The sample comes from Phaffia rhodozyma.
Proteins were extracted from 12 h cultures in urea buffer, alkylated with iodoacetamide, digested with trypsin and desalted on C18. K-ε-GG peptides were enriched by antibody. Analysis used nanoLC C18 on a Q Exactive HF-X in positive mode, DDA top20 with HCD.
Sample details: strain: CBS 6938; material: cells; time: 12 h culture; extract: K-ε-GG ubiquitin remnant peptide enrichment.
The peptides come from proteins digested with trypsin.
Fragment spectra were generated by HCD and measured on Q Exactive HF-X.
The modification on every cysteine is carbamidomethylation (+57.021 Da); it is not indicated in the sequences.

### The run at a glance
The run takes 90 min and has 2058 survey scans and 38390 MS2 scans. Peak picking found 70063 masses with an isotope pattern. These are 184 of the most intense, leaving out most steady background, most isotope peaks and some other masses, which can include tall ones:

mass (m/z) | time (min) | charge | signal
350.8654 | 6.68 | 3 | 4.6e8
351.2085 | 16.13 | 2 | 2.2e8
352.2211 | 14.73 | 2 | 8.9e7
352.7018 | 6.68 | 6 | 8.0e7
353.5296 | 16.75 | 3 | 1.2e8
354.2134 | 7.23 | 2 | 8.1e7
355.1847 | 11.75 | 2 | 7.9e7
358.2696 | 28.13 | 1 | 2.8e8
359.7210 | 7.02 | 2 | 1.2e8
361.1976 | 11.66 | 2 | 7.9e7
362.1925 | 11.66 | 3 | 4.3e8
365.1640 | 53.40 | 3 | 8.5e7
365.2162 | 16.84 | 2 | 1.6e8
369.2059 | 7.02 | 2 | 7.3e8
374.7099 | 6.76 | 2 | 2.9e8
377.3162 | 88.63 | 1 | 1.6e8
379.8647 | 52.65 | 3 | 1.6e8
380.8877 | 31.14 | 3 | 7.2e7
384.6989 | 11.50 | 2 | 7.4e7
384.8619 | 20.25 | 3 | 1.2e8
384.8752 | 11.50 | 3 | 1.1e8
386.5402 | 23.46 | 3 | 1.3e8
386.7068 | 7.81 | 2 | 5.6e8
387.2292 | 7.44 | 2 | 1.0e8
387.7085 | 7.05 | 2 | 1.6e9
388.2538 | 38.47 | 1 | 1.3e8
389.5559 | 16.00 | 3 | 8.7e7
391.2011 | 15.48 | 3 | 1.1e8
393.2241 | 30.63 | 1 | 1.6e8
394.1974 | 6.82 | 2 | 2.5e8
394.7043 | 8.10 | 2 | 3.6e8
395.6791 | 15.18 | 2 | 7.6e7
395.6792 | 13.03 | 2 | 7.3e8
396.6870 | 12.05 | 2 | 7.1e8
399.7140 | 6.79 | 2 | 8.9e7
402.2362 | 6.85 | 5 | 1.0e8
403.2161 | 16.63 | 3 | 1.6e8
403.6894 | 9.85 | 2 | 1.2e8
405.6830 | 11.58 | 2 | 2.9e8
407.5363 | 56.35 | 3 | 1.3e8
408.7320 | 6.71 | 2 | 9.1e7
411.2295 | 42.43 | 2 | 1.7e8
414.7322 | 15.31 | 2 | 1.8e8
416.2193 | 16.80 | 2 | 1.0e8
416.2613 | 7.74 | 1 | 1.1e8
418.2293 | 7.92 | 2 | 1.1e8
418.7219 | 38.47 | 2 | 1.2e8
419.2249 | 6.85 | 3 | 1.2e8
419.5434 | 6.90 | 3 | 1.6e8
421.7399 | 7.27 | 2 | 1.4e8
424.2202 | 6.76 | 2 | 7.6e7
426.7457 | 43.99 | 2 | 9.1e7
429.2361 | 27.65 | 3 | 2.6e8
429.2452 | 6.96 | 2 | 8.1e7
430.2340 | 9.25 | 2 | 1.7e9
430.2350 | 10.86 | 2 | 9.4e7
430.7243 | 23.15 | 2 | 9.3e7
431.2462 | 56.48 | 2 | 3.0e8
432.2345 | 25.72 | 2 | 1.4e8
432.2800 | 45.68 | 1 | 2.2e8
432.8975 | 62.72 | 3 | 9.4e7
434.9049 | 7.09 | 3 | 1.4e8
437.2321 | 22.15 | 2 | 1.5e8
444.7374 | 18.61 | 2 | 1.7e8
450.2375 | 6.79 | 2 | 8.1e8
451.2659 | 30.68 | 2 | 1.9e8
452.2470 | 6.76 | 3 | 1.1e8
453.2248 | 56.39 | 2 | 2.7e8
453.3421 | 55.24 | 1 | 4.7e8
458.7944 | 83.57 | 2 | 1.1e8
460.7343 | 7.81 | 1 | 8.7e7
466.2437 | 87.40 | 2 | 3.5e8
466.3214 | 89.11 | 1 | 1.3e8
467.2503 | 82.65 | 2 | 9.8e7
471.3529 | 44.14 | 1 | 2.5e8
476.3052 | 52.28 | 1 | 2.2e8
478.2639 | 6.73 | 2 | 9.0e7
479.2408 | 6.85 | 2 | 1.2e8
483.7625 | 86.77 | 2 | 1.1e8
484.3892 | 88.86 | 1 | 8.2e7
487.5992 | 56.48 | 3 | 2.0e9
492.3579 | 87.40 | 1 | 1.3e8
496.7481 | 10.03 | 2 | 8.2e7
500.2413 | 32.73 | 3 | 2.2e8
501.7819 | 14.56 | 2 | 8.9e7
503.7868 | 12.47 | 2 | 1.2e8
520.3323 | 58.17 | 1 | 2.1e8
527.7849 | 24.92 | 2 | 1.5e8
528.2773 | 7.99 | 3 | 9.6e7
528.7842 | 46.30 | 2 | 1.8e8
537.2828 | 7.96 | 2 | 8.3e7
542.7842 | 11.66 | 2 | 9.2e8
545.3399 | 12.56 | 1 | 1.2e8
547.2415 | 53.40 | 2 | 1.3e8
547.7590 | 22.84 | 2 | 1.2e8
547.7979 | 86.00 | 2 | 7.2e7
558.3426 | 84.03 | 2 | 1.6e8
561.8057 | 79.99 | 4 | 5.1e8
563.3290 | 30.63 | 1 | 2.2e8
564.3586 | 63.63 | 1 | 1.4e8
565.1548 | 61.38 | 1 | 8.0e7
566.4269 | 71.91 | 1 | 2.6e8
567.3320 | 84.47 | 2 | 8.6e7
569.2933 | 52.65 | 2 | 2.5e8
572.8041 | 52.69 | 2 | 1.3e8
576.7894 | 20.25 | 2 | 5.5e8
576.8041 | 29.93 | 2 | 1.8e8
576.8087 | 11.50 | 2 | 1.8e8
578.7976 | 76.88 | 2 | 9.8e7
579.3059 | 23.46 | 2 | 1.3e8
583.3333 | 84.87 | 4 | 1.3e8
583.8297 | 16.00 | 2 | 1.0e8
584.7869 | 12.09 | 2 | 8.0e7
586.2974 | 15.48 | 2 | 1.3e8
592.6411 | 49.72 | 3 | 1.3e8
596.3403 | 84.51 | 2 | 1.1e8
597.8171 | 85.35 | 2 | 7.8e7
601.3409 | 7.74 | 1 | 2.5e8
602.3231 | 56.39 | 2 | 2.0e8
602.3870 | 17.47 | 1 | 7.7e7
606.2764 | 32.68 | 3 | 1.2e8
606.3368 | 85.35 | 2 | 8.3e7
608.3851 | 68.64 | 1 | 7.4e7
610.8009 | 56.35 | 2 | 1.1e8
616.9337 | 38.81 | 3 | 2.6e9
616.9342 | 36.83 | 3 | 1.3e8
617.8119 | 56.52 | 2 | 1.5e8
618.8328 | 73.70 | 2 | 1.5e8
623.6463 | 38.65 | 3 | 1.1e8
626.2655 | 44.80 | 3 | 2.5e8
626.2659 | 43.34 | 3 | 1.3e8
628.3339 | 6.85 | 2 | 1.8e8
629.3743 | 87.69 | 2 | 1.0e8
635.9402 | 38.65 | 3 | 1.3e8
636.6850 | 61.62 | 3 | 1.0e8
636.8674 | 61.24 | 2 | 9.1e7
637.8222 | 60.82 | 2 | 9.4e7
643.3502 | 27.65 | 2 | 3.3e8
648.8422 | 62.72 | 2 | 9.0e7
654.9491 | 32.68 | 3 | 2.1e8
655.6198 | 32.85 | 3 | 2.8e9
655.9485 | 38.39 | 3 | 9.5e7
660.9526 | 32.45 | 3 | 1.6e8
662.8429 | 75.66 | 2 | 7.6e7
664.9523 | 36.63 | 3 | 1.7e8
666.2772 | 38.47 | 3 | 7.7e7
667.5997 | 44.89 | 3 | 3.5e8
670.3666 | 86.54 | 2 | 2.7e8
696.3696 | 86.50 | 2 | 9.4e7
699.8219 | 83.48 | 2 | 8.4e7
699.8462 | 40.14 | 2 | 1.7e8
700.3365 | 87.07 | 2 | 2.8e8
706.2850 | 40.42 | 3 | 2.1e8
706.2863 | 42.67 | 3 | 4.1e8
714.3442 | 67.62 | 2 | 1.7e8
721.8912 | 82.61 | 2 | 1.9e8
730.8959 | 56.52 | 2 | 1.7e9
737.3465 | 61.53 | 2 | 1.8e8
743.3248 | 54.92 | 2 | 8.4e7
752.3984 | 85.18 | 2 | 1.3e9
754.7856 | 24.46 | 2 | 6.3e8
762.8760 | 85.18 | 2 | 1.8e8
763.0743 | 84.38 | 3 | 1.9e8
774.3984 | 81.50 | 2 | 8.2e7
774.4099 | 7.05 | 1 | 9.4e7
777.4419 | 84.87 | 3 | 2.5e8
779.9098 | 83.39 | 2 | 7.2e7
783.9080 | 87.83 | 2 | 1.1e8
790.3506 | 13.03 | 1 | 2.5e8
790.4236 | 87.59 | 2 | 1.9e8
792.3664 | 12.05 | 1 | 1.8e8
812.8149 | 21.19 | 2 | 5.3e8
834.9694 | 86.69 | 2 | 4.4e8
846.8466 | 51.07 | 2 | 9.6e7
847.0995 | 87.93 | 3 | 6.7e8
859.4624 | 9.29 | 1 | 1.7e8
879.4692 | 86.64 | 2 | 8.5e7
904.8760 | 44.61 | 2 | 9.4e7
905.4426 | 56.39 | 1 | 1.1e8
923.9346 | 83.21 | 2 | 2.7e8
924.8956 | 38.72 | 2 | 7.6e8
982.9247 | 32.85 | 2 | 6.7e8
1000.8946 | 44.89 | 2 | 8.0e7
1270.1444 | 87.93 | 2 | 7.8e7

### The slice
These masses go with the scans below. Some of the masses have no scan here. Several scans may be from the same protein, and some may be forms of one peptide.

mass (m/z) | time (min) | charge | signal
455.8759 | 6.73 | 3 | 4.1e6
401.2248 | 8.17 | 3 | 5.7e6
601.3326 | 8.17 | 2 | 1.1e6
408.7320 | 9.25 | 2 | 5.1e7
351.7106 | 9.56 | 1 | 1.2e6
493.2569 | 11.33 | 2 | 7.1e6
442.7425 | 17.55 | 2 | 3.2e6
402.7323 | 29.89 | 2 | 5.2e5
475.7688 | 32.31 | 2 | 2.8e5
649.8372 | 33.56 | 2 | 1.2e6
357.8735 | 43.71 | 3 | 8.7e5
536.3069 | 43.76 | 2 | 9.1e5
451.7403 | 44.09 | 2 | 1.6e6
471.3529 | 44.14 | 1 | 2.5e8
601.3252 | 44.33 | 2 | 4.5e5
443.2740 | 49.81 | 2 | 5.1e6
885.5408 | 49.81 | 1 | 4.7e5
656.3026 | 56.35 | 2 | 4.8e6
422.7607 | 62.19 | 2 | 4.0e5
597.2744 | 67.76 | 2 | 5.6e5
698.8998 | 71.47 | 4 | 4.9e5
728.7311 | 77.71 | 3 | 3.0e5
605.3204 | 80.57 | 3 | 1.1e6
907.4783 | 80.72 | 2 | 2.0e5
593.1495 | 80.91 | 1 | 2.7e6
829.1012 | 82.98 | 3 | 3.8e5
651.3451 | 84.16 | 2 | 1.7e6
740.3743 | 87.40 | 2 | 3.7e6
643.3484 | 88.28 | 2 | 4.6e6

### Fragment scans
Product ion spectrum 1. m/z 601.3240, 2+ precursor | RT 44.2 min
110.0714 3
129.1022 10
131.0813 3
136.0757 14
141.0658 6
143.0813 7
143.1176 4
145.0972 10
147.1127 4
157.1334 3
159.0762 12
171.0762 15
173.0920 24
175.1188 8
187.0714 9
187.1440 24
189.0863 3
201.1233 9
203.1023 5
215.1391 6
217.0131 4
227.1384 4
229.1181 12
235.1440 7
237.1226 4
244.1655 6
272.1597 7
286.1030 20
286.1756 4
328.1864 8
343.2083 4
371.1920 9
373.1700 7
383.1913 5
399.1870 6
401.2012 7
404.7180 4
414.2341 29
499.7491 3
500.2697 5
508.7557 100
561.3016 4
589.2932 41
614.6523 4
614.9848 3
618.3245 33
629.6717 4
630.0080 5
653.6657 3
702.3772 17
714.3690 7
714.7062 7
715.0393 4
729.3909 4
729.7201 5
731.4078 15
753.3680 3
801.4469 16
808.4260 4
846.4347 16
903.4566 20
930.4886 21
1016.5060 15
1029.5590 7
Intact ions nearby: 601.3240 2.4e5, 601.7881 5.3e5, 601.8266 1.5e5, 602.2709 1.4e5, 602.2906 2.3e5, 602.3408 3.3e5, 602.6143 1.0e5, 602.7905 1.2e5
Interpretation: TAVEVIPETSR
P(correct): 0.99
Matched peaks: a2 at 145.0972 | b2 at 173.0920 | y1 at 175.1188 | a3 at 244.1655 | b3 at 272.1597 | internal VEV at 328.1864 | b4-H2O at 383.1913 | b4 at 401.2012 | b5 at 500.2697 | y5 at 589.2932 | y6 at 702.3772 | y7 at 801.4469 | y8 at 930.4886 | y9 at 1029.5590

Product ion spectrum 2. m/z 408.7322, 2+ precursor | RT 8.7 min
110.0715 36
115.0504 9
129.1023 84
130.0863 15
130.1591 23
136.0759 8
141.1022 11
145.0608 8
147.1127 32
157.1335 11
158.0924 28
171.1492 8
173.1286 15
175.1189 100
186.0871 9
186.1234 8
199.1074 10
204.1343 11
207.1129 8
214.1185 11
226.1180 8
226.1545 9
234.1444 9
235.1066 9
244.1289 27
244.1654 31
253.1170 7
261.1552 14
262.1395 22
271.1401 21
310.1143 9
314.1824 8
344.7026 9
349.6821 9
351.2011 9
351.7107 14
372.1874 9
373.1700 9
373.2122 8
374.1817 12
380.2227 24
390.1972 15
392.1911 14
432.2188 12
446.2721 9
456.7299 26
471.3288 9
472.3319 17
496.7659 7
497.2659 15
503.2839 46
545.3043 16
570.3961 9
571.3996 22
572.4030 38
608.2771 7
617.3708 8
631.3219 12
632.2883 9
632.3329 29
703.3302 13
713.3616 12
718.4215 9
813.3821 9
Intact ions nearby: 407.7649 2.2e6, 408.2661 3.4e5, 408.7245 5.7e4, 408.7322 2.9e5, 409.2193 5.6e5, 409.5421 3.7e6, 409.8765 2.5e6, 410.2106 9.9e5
Interpretation: AIEKAER
P(correct): 0.45
Competing matches: LAEEAKR [0.25]; KAINGEGK [0.10]
Matched peaks for the first candidate: a2 at 157.1335 | y1-NH3 at 158.0924 | y1 at 175.1189 | y6++ at 373.2122 | y4 at 503.2839 | y5 at 632.3329

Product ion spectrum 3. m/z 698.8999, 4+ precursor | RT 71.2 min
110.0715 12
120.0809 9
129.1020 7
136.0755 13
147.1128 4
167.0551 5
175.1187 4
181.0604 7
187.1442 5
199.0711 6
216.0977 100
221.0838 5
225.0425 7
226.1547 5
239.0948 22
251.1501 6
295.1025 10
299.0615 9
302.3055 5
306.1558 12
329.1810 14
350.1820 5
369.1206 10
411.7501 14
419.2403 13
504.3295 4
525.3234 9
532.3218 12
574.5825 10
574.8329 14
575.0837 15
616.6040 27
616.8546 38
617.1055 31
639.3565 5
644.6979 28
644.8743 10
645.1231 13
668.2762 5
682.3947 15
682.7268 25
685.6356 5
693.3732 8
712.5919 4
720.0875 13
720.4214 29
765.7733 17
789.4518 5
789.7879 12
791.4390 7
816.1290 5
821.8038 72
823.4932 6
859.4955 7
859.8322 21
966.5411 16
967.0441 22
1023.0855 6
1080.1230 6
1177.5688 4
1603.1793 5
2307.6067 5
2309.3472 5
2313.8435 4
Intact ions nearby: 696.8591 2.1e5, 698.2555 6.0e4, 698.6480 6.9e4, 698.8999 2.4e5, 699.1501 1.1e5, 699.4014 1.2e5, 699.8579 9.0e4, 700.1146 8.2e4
Interpretation: SQLPAHLLPPRPVPTTTYPTVPRPR via the M+1 peak
P(correct): 0.99
Matched peaks: imm(H) at 110.0715 | imm(Y) at 136.0755 | y1 at 175.1187 | b2-NH3 at 199.0711 | b2 at 216.0977 | internal HL at 251.1501 | internal PAH at 306.1558 | b3 at 329.1810 | y7++ at 411.7501 | internal LPAH at 419.2403 | y4 at 525.3234 | internal PAHLL at 532.3218 | y22++++ at 616.6040 | y22++++ M+1 at 616.8546 | y22++++ M+2 at 617.1055 | y17+++ at 644.6979 | y23++++ at 644.8743 | y23++++ M+1 at 645.1231 | y18+++ at 682.3947 | y18+++ M+1 at 682.7268 | y12++ at 693.3732 | y19+++ at 720.0875 | y19+++ M+1 at 720.4214 | y20+++ at 765.7733 | y21+++ at 789.4518 | y21+++ M+1 at 789.7879 | y14++ at 791.4390 | y22+++ at 821.8038 | y23+++ at 859.4955 | y23+++ M+1 at 859.8322 | y17++ at 966.5411 | y17++ M+1 at 967.0441 | y18++ at 1023.0855

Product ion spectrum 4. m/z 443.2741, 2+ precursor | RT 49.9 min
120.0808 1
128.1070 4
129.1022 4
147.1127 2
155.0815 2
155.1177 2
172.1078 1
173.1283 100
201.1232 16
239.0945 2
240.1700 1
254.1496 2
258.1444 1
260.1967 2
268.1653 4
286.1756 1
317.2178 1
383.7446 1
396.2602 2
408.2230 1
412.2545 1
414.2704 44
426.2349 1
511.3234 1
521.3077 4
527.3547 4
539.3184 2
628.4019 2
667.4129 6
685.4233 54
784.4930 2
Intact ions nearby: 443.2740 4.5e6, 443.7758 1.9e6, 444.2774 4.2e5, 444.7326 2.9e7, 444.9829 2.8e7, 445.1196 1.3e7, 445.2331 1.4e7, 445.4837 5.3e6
Interpretation: TVGTLPGLK
P(correct): 0.99
Matched peaks: y1-H2O at 129.1022 | y1 at 147.1127 | internal PG at 155.0815 | a2 at 173.1283 | b2 at 201.1232 | b3 at 258.1444 | y2 at 260.1967 | internal LPG at 268.1653 | y3 at 317.2178 | y8-H2O++ at 383.7446 | y4-H2O at 396.2602 | y4 at 414.2704 | y5 at 527.3547 | y6 at 628.4019 | y7-H2O at 667.4129 | y7 at 685.4233 | y8 at 784.4930

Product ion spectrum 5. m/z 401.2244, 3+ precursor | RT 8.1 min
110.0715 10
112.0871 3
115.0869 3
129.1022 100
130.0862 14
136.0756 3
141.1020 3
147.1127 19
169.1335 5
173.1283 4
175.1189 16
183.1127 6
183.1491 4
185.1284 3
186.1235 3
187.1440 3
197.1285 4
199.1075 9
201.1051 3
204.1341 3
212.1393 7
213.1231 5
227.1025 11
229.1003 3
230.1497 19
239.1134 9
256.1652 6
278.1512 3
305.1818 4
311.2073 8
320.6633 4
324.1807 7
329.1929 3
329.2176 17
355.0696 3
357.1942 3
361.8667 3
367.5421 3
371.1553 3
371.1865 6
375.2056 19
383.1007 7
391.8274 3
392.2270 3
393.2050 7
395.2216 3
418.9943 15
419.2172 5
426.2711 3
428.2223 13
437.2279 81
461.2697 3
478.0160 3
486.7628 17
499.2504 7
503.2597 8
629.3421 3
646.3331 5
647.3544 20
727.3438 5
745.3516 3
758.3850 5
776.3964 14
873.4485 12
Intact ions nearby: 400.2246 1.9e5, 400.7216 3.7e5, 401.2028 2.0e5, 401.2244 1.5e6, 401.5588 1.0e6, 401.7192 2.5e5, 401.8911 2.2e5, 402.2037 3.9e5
Interpretation: TKVPEGSKPMK
P(correct): 0.99
Matched peaks: y1-H2O at 129.1022 | y1-NH3 at 130.0862 | y1 at 147.1127 | internal VP-CO at 169.1335 | internal VP at 197.1285 | internal PE-CO at 199.1075 | internal PM-CO at 201.1051 | b2-H2O at 212.1393 | b2-NH3 at 213.1231 | internal PE at 227.1025 | internal PM at 229.1003 | b2 at 230.1497 | y2 at 278.1512 | b3-H2O at 311.2073 | y6++ at 324.1807 | b3 at 329.2176 | y3-H2O at 357.1942 | y10+++ at 367.5421 | internal PEGS at 371.1553 | y3 at 375.2056 | prec-H2O+++ at 395.2216 | b4 at 426.2711 | y8-H2O++ at 428.2223 | y8++ at 437.2279 | y9++ at 486.7628 | internal PEGSK at 499.2504 | y6-H2O at 629.3421 | y6 at 647.3544 | y7-H2O at 758.3850 | y7 at 776.3964 | y8 at 873.4485

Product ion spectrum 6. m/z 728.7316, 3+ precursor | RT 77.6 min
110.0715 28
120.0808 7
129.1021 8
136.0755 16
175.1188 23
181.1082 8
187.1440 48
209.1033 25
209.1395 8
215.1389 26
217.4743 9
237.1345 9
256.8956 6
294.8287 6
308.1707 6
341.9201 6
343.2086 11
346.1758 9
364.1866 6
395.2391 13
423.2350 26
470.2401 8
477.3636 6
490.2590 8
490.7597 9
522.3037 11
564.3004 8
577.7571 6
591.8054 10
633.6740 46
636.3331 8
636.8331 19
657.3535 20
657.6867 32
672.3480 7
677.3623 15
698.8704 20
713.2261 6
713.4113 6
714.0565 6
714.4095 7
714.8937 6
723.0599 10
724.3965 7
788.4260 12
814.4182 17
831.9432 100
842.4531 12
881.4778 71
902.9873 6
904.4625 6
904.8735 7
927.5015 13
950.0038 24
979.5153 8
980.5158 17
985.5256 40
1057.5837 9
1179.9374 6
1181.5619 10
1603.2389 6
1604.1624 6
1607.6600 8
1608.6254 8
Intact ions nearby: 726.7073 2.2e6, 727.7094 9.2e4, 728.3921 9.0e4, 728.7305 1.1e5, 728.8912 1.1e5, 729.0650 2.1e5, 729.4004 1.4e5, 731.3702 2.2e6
Interpretation: TLAHVSQFSRPLEEVTTIR
P(correct): 0.90
Matched peaks: imm(H) at 110.0715 | imm(F) at 120.0808 | y1 at 175.1188 | internal AH-CO at 181.1082 | a2 at 187.1440 | internal AH at 209.1033 | internal HV-CO at 209.1395 | b2 at 215.1389 | internal HV at 237.1345 | internal AHV at 308.1707 | a4 at 395.2391 | b4 at 423.2350 | b5 at 522.3037 | b10++ at 564.3004 | y16+++ at 633.6740 | y17+++ at 657.3535 | y17+++ M+1 at 657.6867 | prec-NH3+++ at 723.0599 | y12++ at 724.3965 | y13++ at 788.4260 | y14++ at 831.9432 | y15++ at 881.4778 | y16++ at 950.0038 | y17++ at 985.5256 | y9 at 1057.5837

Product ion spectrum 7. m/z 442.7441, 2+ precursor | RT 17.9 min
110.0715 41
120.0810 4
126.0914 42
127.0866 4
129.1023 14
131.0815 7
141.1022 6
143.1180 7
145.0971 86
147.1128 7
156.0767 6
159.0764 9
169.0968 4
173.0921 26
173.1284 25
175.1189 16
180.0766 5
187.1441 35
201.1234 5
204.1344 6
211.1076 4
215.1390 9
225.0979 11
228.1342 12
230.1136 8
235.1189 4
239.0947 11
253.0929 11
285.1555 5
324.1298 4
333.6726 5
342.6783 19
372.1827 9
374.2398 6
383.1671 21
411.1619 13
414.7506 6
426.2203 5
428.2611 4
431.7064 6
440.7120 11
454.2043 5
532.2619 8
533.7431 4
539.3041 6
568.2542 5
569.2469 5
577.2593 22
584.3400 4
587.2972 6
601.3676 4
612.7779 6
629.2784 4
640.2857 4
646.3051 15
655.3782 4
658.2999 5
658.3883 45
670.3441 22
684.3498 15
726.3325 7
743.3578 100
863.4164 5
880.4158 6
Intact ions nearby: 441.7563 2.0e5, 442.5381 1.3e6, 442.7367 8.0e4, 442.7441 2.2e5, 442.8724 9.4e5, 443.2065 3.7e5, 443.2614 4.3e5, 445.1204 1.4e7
Interpretation: TIMINHR
P(correct): 0.95
Matched peaks: imm(H) at 110.0715 | y1 at 175.1189 | a2 at 187.1441 | b2 at 215.1390 | y3 at 426.2203 | y4 at 539.3041 | y5 at 670.3441
Further peaks fit a co-eluting peptide: TASADHPNGNWR/3 at m/z 442.54, with b2 at 173.0921 | y4 at 532.2619 | y5 at 646.3051 | y6 at 743.3578 | y7 at 880.4158

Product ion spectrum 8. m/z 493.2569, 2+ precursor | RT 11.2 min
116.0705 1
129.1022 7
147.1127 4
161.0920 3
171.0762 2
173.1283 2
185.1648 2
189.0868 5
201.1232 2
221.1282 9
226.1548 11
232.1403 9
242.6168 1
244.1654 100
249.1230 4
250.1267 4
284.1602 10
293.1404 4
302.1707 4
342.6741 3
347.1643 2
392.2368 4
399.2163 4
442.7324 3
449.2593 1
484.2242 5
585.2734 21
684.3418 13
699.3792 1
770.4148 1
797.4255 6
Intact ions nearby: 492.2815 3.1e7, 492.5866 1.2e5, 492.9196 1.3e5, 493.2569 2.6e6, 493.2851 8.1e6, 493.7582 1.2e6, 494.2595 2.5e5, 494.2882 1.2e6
Interpretation: none found

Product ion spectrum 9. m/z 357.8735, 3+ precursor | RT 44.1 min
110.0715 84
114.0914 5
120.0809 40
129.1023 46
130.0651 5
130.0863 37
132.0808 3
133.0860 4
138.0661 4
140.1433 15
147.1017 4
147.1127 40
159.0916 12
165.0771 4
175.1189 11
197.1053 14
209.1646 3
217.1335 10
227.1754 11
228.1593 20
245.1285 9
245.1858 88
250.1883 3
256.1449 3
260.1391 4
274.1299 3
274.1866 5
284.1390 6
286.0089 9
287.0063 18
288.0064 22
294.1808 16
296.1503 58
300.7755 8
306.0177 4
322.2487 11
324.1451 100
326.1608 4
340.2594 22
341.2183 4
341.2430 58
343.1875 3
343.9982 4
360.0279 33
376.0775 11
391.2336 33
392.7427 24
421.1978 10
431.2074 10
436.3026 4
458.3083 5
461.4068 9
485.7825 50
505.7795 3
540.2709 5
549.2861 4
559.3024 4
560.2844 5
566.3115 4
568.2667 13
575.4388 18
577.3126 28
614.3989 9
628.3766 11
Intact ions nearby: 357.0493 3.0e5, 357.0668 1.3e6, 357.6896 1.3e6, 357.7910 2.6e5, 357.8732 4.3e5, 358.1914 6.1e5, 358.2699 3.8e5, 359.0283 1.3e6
Interpretation: TWRPGSLVR
P(correct): 0.90
Matched peaks: imm(W) at 159.0916 | y1 at 175.1189 | a2 at 260.1391 | y2 at 274.1866 | y7++ at 392.7427 | y8++ at 485.7825 | y6 at 628.3766

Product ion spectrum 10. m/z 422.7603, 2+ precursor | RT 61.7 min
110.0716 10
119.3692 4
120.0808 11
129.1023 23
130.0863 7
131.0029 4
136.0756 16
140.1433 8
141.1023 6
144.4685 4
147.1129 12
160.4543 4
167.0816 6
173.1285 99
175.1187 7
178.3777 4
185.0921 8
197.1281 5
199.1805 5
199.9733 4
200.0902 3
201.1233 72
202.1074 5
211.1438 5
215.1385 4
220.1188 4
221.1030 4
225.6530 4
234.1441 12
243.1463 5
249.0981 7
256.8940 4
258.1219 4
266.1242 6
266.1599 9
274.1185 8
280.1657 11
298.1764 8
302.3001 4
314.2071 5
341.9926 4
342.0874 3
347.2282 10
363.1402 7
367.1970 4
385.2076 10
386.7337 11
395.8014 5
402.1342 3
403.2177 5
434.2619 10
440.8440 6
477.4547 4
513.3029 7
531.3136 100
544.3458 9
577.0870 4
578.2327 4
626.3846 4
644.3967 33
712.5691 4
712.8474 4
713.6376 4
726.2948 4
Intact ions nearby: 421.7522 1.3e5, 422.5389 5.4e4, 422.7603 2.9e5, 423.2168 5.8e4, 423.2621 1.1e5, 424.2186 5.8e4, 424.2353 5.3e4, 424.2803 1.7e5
Interpretation: SLIPSLSK
P(correct): 0.70
Competing matches: SLLPSISK [0.25]
Matched peaks for the first candidate: y1-H2O at 129.1023 | y1-NH3 at 130.0863 | y1 at 147.1129 | internal PS-H2O at 167.0816 | a2 at 173.1285 | internal PS at 185.0921 | b2 at 201.1233 | internal IP at 211.1438 | y2 at 234.1441 | y5++ at 266.1599 | internal IPS-H2O at 280.1657 | internal IPS at 298.1764 | b3 at 314.2071 | y3 at 347.2282 | internal PSLS at 385.2076 | y4 at 434.2619 | y5-H2O at 513.3029 | y5 at 531.3136 | y6-H2O at 626.3846 | y6 at 644.3967

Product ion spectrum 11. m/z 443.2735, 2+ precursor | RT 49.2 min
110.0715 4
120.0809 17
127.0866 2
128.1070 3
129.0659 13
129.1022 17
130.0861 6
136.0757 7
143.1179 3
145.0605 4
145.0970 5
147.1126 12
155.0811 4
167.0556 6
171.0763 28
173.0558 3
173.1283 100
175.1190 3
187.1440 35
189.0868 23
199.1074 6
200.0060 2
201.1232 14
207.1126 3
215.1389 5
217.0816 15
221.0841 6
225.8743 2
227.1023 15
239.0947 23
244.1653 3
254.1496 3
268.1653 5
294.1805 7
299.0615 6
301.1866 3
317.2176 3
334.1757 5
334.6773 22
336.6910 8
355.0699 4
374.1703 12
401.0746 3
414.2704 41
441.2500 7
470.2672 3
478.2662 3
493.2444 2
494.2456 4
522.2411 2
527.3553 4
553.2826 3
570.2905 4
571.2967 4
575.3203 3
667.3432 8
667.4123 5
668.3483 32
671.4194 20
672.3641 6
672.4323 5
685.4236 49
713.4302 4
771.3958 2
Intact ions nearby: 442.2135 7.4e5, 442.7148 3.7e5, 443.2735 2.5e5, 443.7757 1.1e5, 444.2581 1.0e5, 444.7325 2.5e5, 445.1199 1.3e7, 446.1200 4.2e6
Same precursor as scan 4. Shared peaks include scan 4's b2, y1, y3, y4, y5 and y7.
Interpretation: TVGTLPGLK
P(correct): 0.99
Matched peaks: y1-H2O at 129.1022 | y1-NH3 at 130.0861 | y1 at 147.1126 | a2 at 173.1283 | b2 at 201.1232 | internal LPG at 268.1653 | y3 at 317.2176 | y4 at 414.2704 | y5 at 527.3553 | y7-H2O at 667.4123 | y7 at 685.4236

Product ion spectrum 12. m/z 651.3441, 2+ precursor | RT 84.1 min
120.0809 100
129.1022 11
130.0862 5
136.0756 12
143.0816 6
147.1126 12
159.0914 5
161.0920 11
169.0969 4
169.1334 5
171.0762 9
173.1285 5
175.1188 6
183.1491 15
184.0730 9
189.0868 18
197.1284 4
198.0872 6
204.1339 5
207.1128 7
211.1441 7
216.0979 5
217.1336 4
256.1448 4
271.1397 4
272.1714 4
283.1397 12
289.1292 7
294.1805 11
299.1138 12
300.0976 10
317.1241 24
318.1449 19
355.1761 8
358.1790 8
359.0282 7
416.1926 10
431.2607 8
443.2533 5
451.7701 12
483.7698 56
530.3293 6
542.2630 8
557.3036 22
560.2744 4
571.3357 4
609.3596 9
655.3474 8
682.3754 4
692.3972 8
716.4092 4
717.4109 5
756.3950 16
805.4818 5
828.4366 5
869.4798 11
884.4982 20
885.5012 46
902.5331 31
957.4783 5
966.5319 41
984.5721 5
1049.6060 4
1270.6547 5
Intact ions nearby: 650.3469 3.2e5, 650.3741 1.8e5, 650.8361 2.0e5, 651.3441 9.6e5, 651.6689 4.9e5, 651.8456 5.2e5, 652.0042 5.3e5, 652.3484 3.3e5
Interpretation: TSFPIM(ox)TTIFK
P(correct): 0.99
Matched peaks: imm(F) at 120.0809 | y1-H2O at 129.1022 | y1-NH3 at 130.0862 | y1 at 147.1126 | a2 at 161.0920 | b2-H2O at 171.0762 | internal PI-CO at 183.1491 | b2 at 189.0868 | internal PI at 211.1441 | y2 at 294.1805 | b3-H2O at 318.1449 | internal PIM(ox) at 358.1790 | y8-CH4SO++ at 451.7701 | y8++ at 483.7698 | y9++ at 557.3036 | internal PIM(ox)TT at 560.2744 | y5 at 609.3596 | y6-CH4SO at 692.3972 | y6 at 756.3950 | y7-CH4SO at 805.4818 | y7 at 869.4798 | y8-CH4SO at 902.5331 | y8 at 966.5319 | y9-CH4SO at 1049.6060

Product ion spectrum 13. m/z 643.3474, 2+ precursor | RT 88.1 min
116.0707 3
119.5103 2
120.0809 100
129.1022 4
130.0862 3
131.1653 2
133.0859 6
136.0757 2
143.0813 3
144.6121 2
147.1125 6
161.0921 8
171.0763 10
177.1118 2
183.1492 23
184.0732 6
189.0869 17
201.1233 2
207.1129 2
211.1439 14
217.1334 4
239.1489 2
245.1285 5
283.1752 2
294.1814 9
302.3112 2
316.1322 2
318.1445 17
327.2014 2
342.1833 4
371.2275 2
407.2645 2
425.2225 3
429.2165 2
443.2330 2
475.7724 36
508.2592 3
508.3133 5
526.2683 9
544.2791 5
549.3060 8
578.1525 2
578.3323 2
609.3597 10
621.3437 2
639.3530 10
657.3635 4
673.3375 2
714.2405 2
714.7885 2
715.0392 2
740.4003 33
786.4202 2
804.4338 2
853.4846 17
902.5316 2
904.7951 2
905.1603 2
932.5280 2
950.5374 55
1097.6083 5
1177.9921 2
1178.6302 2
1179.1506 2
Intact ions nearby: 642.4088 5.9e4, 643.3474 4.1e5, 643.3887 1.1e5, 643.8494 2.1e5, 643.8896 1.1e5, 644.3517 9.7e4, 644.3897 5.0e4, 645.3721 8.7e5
Compared with scan 12, this peptide measures about 15.99 Da lighter. Recurring here: that scan's b2, y1, y2 and y5. Shifted by that mass, divided by the ion's charge: that scan's y6 to 740.4003, y7 to 853.4846, y8 to 950.5374, y8++ to 475.7724, y9++ to 549.3060.
Interpretation: TSFPIMTTIFK
P(correct): 0.99
Matched peaks: imm(F) at 120.0809 | y1-H2O at 129.1022 | y1-NH3 at 130.0862 | y1 at 147.1125 | a2 at 161.0921 | b2-H2O at 171.0763 | internal PI-CO at 183.1492 | b2 at 189.0869 | internal PI at 211.1439 | internal FP-CO at 217.1334 | internal FP at 245.1285 | y2 at 294.1814 | b3-H2O at 318.1445 | internal PIM at 342.1833 | y3 at 407.2645 | internal PIMT at 443.2330 | y8++ at 475.7724 | y4 at 508.3133 | internal PIMTT at 544.2791 | y9++ at 549.3060 | y5 at 609.3597 | internal PIMTTI at 657.3635 | y6 at 740.4003 | y7 at 853.4846 | y8-H2O at 932.5280 | y8 at 950.5374 | y9 at 1097.6083

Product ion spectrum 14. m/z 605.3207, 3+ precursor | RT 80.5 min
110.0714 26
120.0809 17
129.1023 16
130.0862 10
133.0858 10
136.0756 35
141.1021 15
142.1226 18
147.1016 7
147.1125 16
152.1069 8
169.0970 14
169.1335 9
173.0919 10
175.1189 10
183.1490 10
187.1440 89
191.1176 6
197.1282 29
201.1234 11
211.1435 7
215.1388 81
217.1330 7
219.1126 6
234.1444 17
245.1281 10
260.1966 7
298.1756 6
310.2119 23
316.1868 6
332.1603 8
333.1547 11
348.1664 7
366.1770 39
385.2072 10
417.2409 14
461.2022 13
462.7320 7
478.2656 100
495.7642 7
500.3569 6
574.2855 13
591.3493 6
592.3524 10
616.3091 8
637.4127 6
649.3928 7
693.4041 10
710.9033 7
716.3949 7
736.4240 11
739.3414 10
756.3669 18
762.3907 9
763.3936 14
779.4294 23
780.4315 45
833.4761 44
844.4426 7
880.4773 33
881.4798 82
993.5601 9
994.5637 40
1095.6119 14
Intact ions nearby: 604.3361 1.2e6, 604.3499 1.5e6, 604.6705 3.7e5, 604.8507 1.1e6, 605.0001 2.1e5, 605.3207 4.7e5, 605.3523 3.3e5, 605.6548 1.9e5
Interpretation: DLHPFEK(gg)PSFEIIK
P(correct): 0.99
Matched peaks: imm(H) at 110.0714 | imm(F) at 120.0809 | y1-H2O at 129.1023 | y1-NH3 at 130.0862 | y1 at 147.1125 | y3++ at 187.1440 | a2 at 201.1234 | y2 at 260.1966 | internal PSF at 332.1603 | b3-H2O at 348.1664 | b3 at 366.1770 | y7++ at 417.2409 | internal PSFE at 461.2022 | b9-H2O++ at 574.2855 | internal PFEK(gg) at 616.3091 | y5 at 649.3928 | y6 at 736.4240 | b6 at 739.3414 | y7 at 833.4761
Further peaks fit a co-eluting peptide: LTITSTIPFSK/2 at m/z 604.35, with b2 at 215.1388 | y2 at 234.1444 | y4 at 478.2656 | y5 at 591.3493 | y7 at 779.4294 | y8 at 880.4773 | y9 at 993.5601

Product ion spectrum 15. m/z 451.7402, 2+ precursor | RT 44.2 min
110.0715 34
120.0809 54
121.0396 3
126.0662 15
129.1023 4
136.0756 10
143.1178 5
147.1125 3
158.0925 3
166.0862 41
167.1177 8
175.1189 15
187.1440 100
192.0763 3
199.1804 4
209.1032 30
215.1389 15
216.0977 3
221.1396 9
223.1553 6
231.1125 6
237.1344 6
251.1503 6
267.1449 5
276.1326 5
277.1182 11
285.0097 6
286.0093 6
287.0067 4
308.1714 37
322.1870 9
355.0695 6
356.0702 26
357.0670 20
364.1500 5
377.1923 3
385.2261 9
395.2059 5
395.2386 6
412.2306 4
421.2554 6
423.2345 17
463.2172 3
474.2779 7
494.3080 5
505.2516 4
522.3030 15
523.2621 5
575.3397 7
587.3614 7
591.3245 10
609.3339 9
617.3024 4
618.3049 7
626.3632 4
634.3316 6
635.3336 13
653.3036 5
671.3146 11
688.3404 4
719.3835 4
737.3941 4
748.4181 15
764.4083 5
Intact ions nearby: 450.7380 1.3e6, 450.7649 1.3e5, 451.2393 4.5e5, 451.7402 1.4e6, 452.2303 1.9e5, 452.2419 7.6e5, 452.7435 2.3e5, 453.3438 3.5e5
Against scan 6, the neutral mass is about 1281.71 Da lighter. The peaks in common include scan 6's b2, b4 and b5.
Interpretation: TLAHVSQF
P(correct): 0.99
Matched peaks: imm(H) at 110.0715 | imm(F) at 120.0809 | y1 at 166.0862 | a2 at 187.1440 | internal AH at 209.1032 | b2 at 215.1389 | internal SQ at 216.0977 | internal HV at 237.1344 | y2-H2O at 276.1326 | y2-NH3 at 277.1182 | internal AHV at 308.1714 | internal LAH at 322.1870 | y3-NH3 at 364.1500 | internal AHVS at 395.2059 | a4 at 395.2386 | internal LAHV at 421.2554 | b4 at 423.2345 | y4-NH3 at 463.2172 | a5 at 494.3080 | b5 at 522.3030 | b6-H2O at 591.3245 | b6 at 609.3339 | y5 at 617.3024 | y6-NH3 at 671.3146 | y6 at 688.3404 | b7-H2O at 719.3835 | b7 at 737.3941

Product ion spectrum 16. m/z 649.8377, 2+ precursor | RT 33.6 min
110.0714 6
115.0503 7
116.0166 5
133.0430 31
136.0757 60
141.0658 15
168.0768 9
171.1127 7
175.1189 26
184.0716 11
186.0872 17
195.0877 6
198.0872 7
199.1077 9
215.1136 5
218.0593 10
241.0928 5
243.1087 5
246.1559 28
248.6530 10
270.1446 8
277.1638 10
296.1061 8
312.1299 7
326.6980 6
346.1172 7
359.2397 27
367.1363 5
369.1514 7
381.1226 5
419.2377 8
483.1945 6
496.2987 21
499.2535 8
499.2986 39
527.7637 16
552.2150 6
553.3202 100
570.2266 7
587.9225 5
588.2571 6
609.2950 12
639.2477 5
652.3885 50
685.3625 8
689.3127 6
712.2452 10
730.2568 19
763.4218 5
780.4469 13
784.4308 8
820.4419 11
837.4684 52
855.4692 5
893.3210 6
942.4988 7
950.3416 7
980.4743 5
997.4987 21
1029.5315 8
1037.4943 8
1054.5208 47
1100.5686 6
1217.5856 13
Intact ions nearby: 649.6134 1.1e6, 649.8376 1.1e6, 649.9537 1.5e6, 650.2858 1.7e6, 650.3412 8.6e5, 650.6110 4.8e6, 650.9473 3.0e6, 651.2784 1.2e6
Interpretation: TPASSAVADPNIR
P(correct): 0.99
Matched peaks: a2 at 171.1127 | y1 at 175.1189 | b2 at 199.1077 | b3 at 270.1446 | y4 at 499.2986 | y7 at 784.4308 | y8 at 855.4692 | y9 at 942.4988 | y10 at 1029.5315 | y11 at 1100.5686

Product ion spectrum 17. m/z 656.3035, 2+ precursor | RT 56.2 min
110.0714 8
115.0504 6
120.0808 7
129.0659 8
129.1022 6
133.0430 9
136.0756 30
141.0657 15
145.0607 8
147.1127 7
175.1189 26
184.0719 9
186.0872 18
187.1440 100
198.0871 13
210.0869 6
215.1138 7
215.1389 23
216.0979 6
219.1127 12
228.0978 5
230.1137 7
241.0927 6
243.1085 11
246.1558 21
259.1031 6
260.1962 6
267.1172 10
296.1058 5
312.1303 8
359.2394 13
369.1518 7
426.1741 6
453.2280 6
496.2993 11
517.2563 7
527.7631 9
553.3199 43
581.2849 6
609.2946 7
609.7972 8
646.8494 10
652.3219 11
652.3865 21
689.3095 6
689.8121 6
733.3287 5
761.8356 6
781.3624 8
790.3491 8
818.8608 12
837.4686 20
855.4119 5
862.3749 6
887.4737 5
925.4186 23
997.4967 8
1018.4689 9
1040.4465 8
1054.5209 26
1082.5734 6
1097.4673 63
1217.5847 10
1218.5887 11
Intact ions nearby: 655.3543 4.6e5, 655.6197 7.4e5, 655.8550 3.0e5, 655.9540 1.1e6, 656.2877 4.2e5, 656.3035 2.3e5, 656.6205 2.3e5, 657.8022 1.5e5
Interpretation: TLGDGSEAQFMR
P(correct): 0.99
Matched peaks: imm(F) at 120.0808 | y1 at 175.1189 | a2 at 187.1440 | b2 at 215.1389 | y3 at 453.2280 | y4 at 581.2849 | y5 at 652.3219 | y6 at 781.3624 | y8 at 925.4186 | y9 at 1040.4465 | y10 at 1097.4673
Further peaks fit a co-eluting peptide: GGAGSGGGSCYGCGQVGHLAR/3 at m/z 655.62, with b2 at 115.0504 | b3 at 186.0872 | b4 at 243.1085 | y2 at 246.1558 | y3 at 359.2394 | y4 at 496.2993 | y5 at 553.3199 | y6 at 652.3865 | y8 at 837.4686 | y9 at 997.4967 | y10 at 1054.5209 | y11 at 1217.5847

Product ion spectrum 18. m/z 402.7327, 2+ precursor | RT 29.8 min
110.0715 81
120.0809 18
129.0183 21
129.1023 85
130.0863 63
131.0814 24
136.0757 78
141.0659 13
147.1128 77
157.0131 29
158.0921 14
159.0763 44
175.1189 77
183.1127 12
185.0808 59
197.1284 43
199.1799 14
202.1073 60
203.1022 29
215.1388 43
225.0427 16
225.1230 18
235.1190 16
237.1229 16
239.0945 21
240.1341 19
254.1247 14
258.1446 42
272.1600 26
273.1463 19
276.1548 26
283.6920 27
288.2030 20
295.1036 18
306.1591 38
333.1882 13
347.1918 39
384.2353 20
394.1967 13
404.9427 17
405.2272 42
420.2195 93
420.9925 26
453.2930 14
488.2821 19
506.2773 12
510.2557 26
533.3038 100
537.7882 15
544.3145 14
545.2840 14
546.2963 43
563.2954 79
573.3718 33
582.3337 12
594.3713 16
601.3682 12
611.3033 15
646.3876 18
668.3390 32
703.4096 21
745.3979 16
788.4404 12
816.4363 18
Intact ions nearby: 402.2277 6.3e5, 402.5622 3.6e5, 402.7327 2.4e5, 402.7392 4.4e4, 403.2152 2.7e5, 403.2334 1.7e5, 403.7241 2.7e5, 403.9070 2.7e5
Interpretation: TGLLSTGR
P(correct): 0.99
Matched peaks: a2 at 131.0814 | b2-H2O at 141.0659 | y1-NH3 at 158.0921 | b2 at 159.0763 | y1 at 175.1189 | b3 at 272.1600 | y3 at 333.1882 | y4 at 420.2195 | y5 at 533.3038 | y6 at 646.3876 | y7 at 703.4096

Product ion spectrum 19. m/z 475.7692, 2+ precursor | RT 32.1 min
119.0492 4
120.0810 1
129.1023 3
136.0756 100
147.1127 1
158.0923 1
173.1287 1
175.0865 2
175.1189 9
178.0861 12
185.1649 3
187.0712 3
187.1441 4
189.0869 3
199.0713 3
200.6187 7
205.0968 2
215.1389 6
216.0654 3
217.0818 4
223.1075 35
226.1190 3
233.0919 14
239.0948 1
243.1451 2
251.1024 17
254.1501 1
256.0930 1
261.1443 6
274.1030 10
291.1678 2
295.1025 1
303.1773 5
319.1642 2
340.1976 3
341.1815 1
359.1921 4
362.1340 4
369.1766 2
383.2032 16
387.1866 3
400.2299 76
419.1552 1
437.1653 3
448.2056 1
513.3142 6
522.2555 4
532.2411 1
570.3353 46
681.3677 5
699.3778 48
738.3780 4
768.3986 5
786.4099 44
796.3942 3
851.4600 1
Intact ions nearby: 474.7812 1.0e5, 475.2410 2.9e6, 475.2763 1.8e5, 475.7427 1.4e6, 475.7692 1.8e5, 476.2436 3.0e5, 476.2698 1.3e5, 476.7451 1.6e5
Interpretation: VLGQYVGSK
P(correct): 0.98
Matched peaks: y1-H2O at 129.1023 | imm(Y) at 136.0756 | y1 at 147.1127 | a2 at 185.1649 | y3 at 291.1678 | y6++ at 341.1815 | b7-H2O at 699.3778 | y7 at 738.3780 | b8-H2O at 786.4099 | y8 at 851.4600
Further peaks fit a co-eluting peptide: YSEGLPGAR/2 at m/z 475.24, with y1 at 175.1189 | b2 at 251.1024 | y3 at 303.1773 | y4 at 400.2299 | b4 at 437.1653 | y5 at 513.3142 | y6 at 570.3353

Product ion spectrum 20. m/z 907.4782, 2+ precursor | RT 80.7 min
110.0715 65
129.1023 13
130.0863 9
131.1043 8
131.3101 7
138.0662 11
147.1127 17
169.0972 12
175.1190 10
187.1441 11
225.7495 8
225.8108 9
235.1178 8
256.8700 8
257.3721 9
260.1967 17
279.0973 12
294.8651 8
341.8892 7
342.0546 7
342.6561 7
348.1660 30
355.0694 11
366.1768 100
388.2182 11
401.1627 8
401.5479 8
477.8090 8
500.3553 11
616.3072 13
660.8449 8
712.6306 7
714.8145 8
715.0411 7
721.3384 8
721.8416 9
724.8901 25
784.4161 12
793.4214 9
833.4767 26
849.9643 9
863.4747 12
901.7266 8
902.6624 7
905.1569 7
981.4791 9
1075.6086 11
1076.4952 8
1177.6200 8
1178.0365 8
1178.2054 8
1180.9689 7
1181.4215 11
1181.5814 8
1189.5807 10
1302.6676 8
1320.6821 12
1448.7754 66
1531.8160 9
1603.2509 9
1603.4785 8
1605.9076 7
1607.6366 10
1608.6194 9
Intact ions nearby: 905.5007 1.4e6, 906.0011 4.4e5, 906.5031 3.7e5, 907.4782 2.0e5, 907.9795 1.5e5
Same neutral mass as scan 14, in a different charge state and at about the same time. The peaks in common include scan 14's b3, y1, y2 and y7.
Interpretation: DLHPFEK(gg)PSFEIIK
P(correct): 0.99
Matched peaks: imm(H) at 110.0715 | y1-H2O at 129.1023 | y1-NH3 at 130.0863 | y1 at 147.1127 | internal HP at 235.1178 | y2 at 260.1967 | b3-H2O at 348.1660 | b3 at 366.1768 | internal PFEK(gg) at 616.3072 | b11++ at 721.3384 | b11++ M+1 at 721.8416 | y11++ at 724.8901 | y12-H2O++ at 784.4161 | y12++ at 793.4214 | y7 at 833.4767 | y13++ at 849.9643 | b7 at 981.4791 | y8 at 1075.6086 | y11 at 1448.7754

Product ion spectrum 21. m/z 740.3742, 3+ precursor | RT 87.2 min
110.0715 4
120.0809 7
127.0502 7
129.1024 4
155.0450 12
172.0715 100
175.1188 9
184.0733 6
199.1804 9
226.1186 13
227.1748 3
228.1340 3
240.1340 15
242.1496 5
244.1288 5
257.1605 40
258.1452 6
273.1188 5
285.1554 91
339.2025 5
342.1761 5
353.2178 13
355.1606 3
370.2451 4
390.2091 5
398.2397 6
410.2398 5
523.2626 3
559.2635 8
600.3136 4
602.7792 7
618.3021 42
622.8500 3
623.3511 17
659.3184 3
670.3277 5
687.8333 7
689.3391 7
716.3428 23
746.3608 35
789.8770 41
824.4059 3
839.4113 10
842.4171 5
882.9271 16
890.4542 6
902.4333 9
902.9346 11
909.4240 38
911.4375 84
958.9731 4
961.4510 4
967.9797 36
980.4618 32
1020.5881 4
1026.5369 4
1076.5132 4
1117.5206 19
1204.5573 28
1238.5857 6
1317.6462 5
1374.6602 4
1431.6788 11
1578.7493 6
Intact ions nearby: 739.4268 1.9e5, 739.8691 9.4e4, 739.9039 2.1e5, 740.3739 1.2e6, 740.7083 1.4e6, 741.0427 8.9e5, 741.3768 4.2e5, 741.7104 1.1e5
Interpretation: GNIIGSVFGGLSHAYGAPMTNR
P(correct): 0.99
Matched peaks: imm(H) at 110.0715 | imm(F) at 120.0809 | b2-NH3 at 155.0450 | b2 at 172.0715 | y1 at 175.1188 | internal II-CO at 199.1804 | internal GAP at 226.1186 | internal II at 227.1748 | internal NI at 228.1340 | internal IGS-H2O at 240.1340 | internal GSV at 244.1288 | a3 at 257.1605 | internal IGS at 258.1452 | b3 at 285.1554 | a4 at 370.2451 | y3 at 390.2091 | b4 at 398.2397 | y10++ at 559.2635 | y11++ at 602.7792 | y5 at 618.3021 | b7-H2O at 623.3511 | y12++ at 659.3184 | y13++ at 687.8333 | y6 at 689.3391 | y14++ at 716.3428 | y7 at 746.3608 | y15++ at 789.8770 | y16++ at 839.4113 | y17++ at 882.9271 | y18-H2O++ at 902.4333 | y18-H2O++ M+1 at 902.9346 | y8 at 909.4240 | y18++ at 911.4375 | y19-H2O++ at 958.9731 | y19++ at 967.9797 | y9 at 980.4618 | y10 at 1117.5206 | y11 at 1204.5573 | y12 at 1317.6462 | y13 at 1374.6602 | y14 at 1431.6788 | y15 at 1578.7493

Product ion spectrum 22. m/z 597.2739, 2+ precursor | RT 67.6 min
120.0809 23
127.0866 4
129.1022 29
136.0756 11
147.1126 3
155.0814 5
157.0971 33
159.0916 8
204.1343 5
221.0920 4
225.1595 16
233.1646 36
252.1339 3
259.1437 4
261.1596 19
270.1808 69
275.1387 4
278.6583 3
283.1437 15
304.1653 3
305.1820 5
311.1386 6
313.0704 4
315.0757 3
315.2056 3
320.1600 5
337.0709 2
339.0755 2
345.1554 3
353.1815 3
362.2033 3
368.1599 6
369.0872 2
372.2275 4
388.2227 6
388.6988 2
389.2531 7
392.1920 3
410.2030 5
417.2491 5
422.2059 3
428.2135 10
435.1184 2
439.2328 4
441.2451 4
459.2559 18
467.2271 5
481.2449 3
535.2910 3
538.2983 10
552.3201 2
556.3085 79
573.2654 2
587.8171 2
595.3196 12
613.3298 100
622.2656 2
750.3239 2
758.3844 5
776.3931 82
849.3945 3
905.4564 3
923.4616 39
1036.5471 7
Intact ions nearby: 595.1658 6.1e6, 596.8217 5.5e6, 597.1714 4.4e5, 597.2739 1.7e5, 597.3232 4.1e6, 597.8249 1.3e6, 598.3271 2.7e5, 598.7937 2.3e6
Interpretation: TGWVQWCEK
P(correct): 0.50
Matched peaks: y1-H2O at 129.1022 | y1 at 147.1126 | imm(W) at 159.0916 | b3 at 345.1554 | y4 at 622.2656 | y5 at 750.3239 | y6 at 849.3945

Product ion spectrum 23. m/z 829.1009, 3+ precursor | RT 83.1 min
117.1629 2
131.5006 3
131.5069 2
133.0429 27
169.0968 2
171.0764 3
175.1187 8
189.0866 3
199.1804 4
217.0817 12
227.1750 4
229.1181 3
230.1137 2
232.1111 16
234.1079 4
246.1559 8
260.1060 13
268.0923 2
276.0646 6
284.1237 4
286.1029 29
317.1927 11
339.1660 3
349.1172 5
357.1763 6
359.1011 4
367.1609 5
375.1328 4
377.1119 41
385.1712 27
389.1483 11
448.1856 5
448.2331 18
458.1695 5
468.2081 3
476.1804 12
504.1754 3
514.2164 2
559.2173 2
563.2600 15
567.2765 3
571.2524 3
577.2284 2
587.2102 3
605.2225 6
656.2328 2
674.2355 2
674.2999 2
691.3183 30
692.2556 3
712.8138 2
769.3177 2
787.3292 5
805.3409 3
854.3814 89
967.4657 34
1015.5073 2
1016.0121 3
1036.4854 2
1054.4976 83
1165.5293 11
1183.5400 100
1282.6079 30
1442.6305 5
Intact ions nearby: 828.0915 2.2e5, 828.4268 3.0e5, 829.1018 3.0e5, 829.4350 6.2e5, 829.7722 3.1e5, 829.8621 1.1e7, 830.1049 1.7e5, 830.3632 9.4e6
Interpretation: ILTQSNCILAFQHNNLSAAEIK
P(correct): 0.60
Matched peaks: imm(C(cam)) at 133.0429 | a2 at 199.1804 | b2 at 227.1750 | y18++ at 1015.5073 | y18++ M+1 at 1016.0121
Further peaks fit a co-eluting peptide: TDCVESLYQDMAAR/2 at m/z 829.86, with y1 at 175.1187 | b2 at 217.0817 | y2 at 246.1559 | y3 at 317.1927 | b3 at 377.1119 | y4 at 448.2331 | b4 at 476.1804 | y5 at 563.2600 | b5 at 605.2225 | y6 at 691.3183 | b6 at 692.2556 | b7 at 805.3409 | y7 at 854.3814 | y8 at 967.4657 | y9 at 1054.4976 | y10 at 1183.5400 | y11 at 1282.6079

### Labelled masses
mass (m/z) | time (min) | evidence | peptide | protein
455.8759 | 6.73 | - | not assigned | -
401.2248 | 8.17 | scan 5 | TKVPEGSKPMK | Ribosomal protein L10/acidic P0 (A0A0F7SZ16)
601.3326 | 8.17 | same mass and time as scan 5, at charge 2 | TKVPEGSKPMK | Ribosomal protein L10/acidic P0 (A0A0F7SZ16)
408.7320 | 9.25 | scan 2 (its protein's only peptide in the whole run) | AIEKAER (only a guess) | RhoA GTPase effector DIA/Diaphanous (A0A0F7SLW1), if the peptide is right (rests on one peptide)
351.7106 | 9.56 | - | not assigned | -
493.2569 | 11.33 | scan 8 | not assigned | -
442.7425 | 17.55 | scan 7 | TIMINHR | Chalcone synthase (A0A0F7SRJ5)
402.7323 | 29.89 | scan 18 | TGLLSTGR | Guanine nucleotide-binding protein-like 1 (A0A0F7SUY2)
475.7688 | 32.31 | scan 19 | VLGQYVGSK | Ribonuclease III domain (A0A0F7SFG7)
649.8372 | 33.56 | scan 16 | TPASSAVADPNIR | Ribonuclease III domain (A0A0F7SFG7)
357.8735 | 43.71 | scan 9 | TWRPGSLVR | Guanine nucleotide-binding protein-like 1 (A0A0F7SUY2)
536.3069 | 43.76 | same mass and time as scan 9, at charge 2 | TWRPGSLVR | Guanine nucleotide-binding protein-like 1 (A0A0F7SUY2)
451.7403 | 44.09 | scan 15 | TLAHVSQF | RNA polymerase II, fourth largest subunit (A0A0F7SU07)
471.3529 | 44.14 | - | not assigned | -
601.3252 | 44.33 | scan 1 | TAVEVIPETSR | Chalcone synthase (A0A0F7SRJ5)
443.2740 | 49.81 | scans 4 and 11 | TVGTLPGLK | Ribosomal protein L10/acidic P0 (A0A0F7SZ16)
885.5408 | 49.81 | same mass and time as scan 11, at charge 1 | TVGTLPGLK | Ribosomal protein L10/acidic P0 (A0A0F7SZ16)
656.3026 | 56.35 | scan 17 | TLGDGSEAQFMR | Ribonuclease III domain (A0A0F7SFG7)
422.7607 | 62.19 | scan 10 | SLIPSLSK (I or L uncertain) | RNA polymerase II, fourth largest subunit (A0A0F7SU07)
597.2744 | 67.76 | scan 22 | TGWVQWCEK (only a guess) | Guanine nucleotide-binding protein-like 1 (A0A0F7SUY2), if the peptide is right
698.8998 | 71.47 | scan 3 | SQLPAHLLPPRPVPTTTYPTVPRPR via the M+1 peak | Ribonuclease III domain (A0A0F7SFG7)
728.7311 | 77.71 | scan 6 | TLAHVSQFSRPLEEVTTIR | RNA polymerase II, fourth largest subunit (A0A0F7SU07)
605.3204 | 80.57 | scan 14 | DLHPFEK(gg)PSFEIIK | Chalcone synthase (A0A0F7SRJ5)
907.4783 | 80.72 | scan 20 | DLHPFEK(gg)PSFEIIK | Chalcone synthase (A0A0F7SRJ5)
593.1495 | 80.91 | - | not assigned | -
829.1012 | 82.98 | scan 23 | ILTQSNCILAFQHNNLSAAEIK (uncertain) | Ribosomal protein L10/acidic P0 (A0A0F7SZ16), if the peptide is right
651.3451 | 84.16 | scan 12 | TSFPIM(ox)TTIFK | Ribonuclease III domain (A0A0F7SFG7)
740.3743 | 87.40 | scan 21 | GNIIGSVFGGLSHAYGAPMTNR | Ribonuclease III domain (A0A0F7SFG7)
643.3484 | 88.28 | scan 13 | TSFPIMTTIFK | Ribonuclease III domain (A0A0F7SFG7)

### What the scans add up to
- Scans 1, 7, 14 and 20: 3 peptides of Chalcone synthase (A0A0F7SRJ5, Phaffia rhodozyma). These scans cover residues 43-49 and 214-238 of its 679 residues.
- Scans 3, 12, 13, 16, 17, 19 and 21: 6 peptides of Ribonuclease III domain (A0A0F7SFG7, Phaffia rhodozyma). These scans cover residues 36-60, 74-84, 165-176, 183-191, 204-216 and 226-247 of its 338 residues.
- Scans 4, 5 and 11: 2 peptides of Ribosomal protein L10/acidic P0 (A0A0F7SZ16, Phaffia rhodozyma). These scans cover residues 89-99 and 210-218 of its 270 residues. Scan 23 may belong here too.
- Scans 6, 10 and 15: 3 peptides of RNA polymerase II, fourth largest subunit (A0A0F7SU07, Phaffia rhodozyma). These scans cover residues 60-78 and 109-116 of its 139 residues.
- Scans 9 and 18: 2 peptides of Guanine nucleotide-binding protein-like 1 (A0A0F7SUY2, Phaffia rhodozyma). These scans cover residues 502-510 and 593-600 of its 728 residues. Scan 22 may belong here too.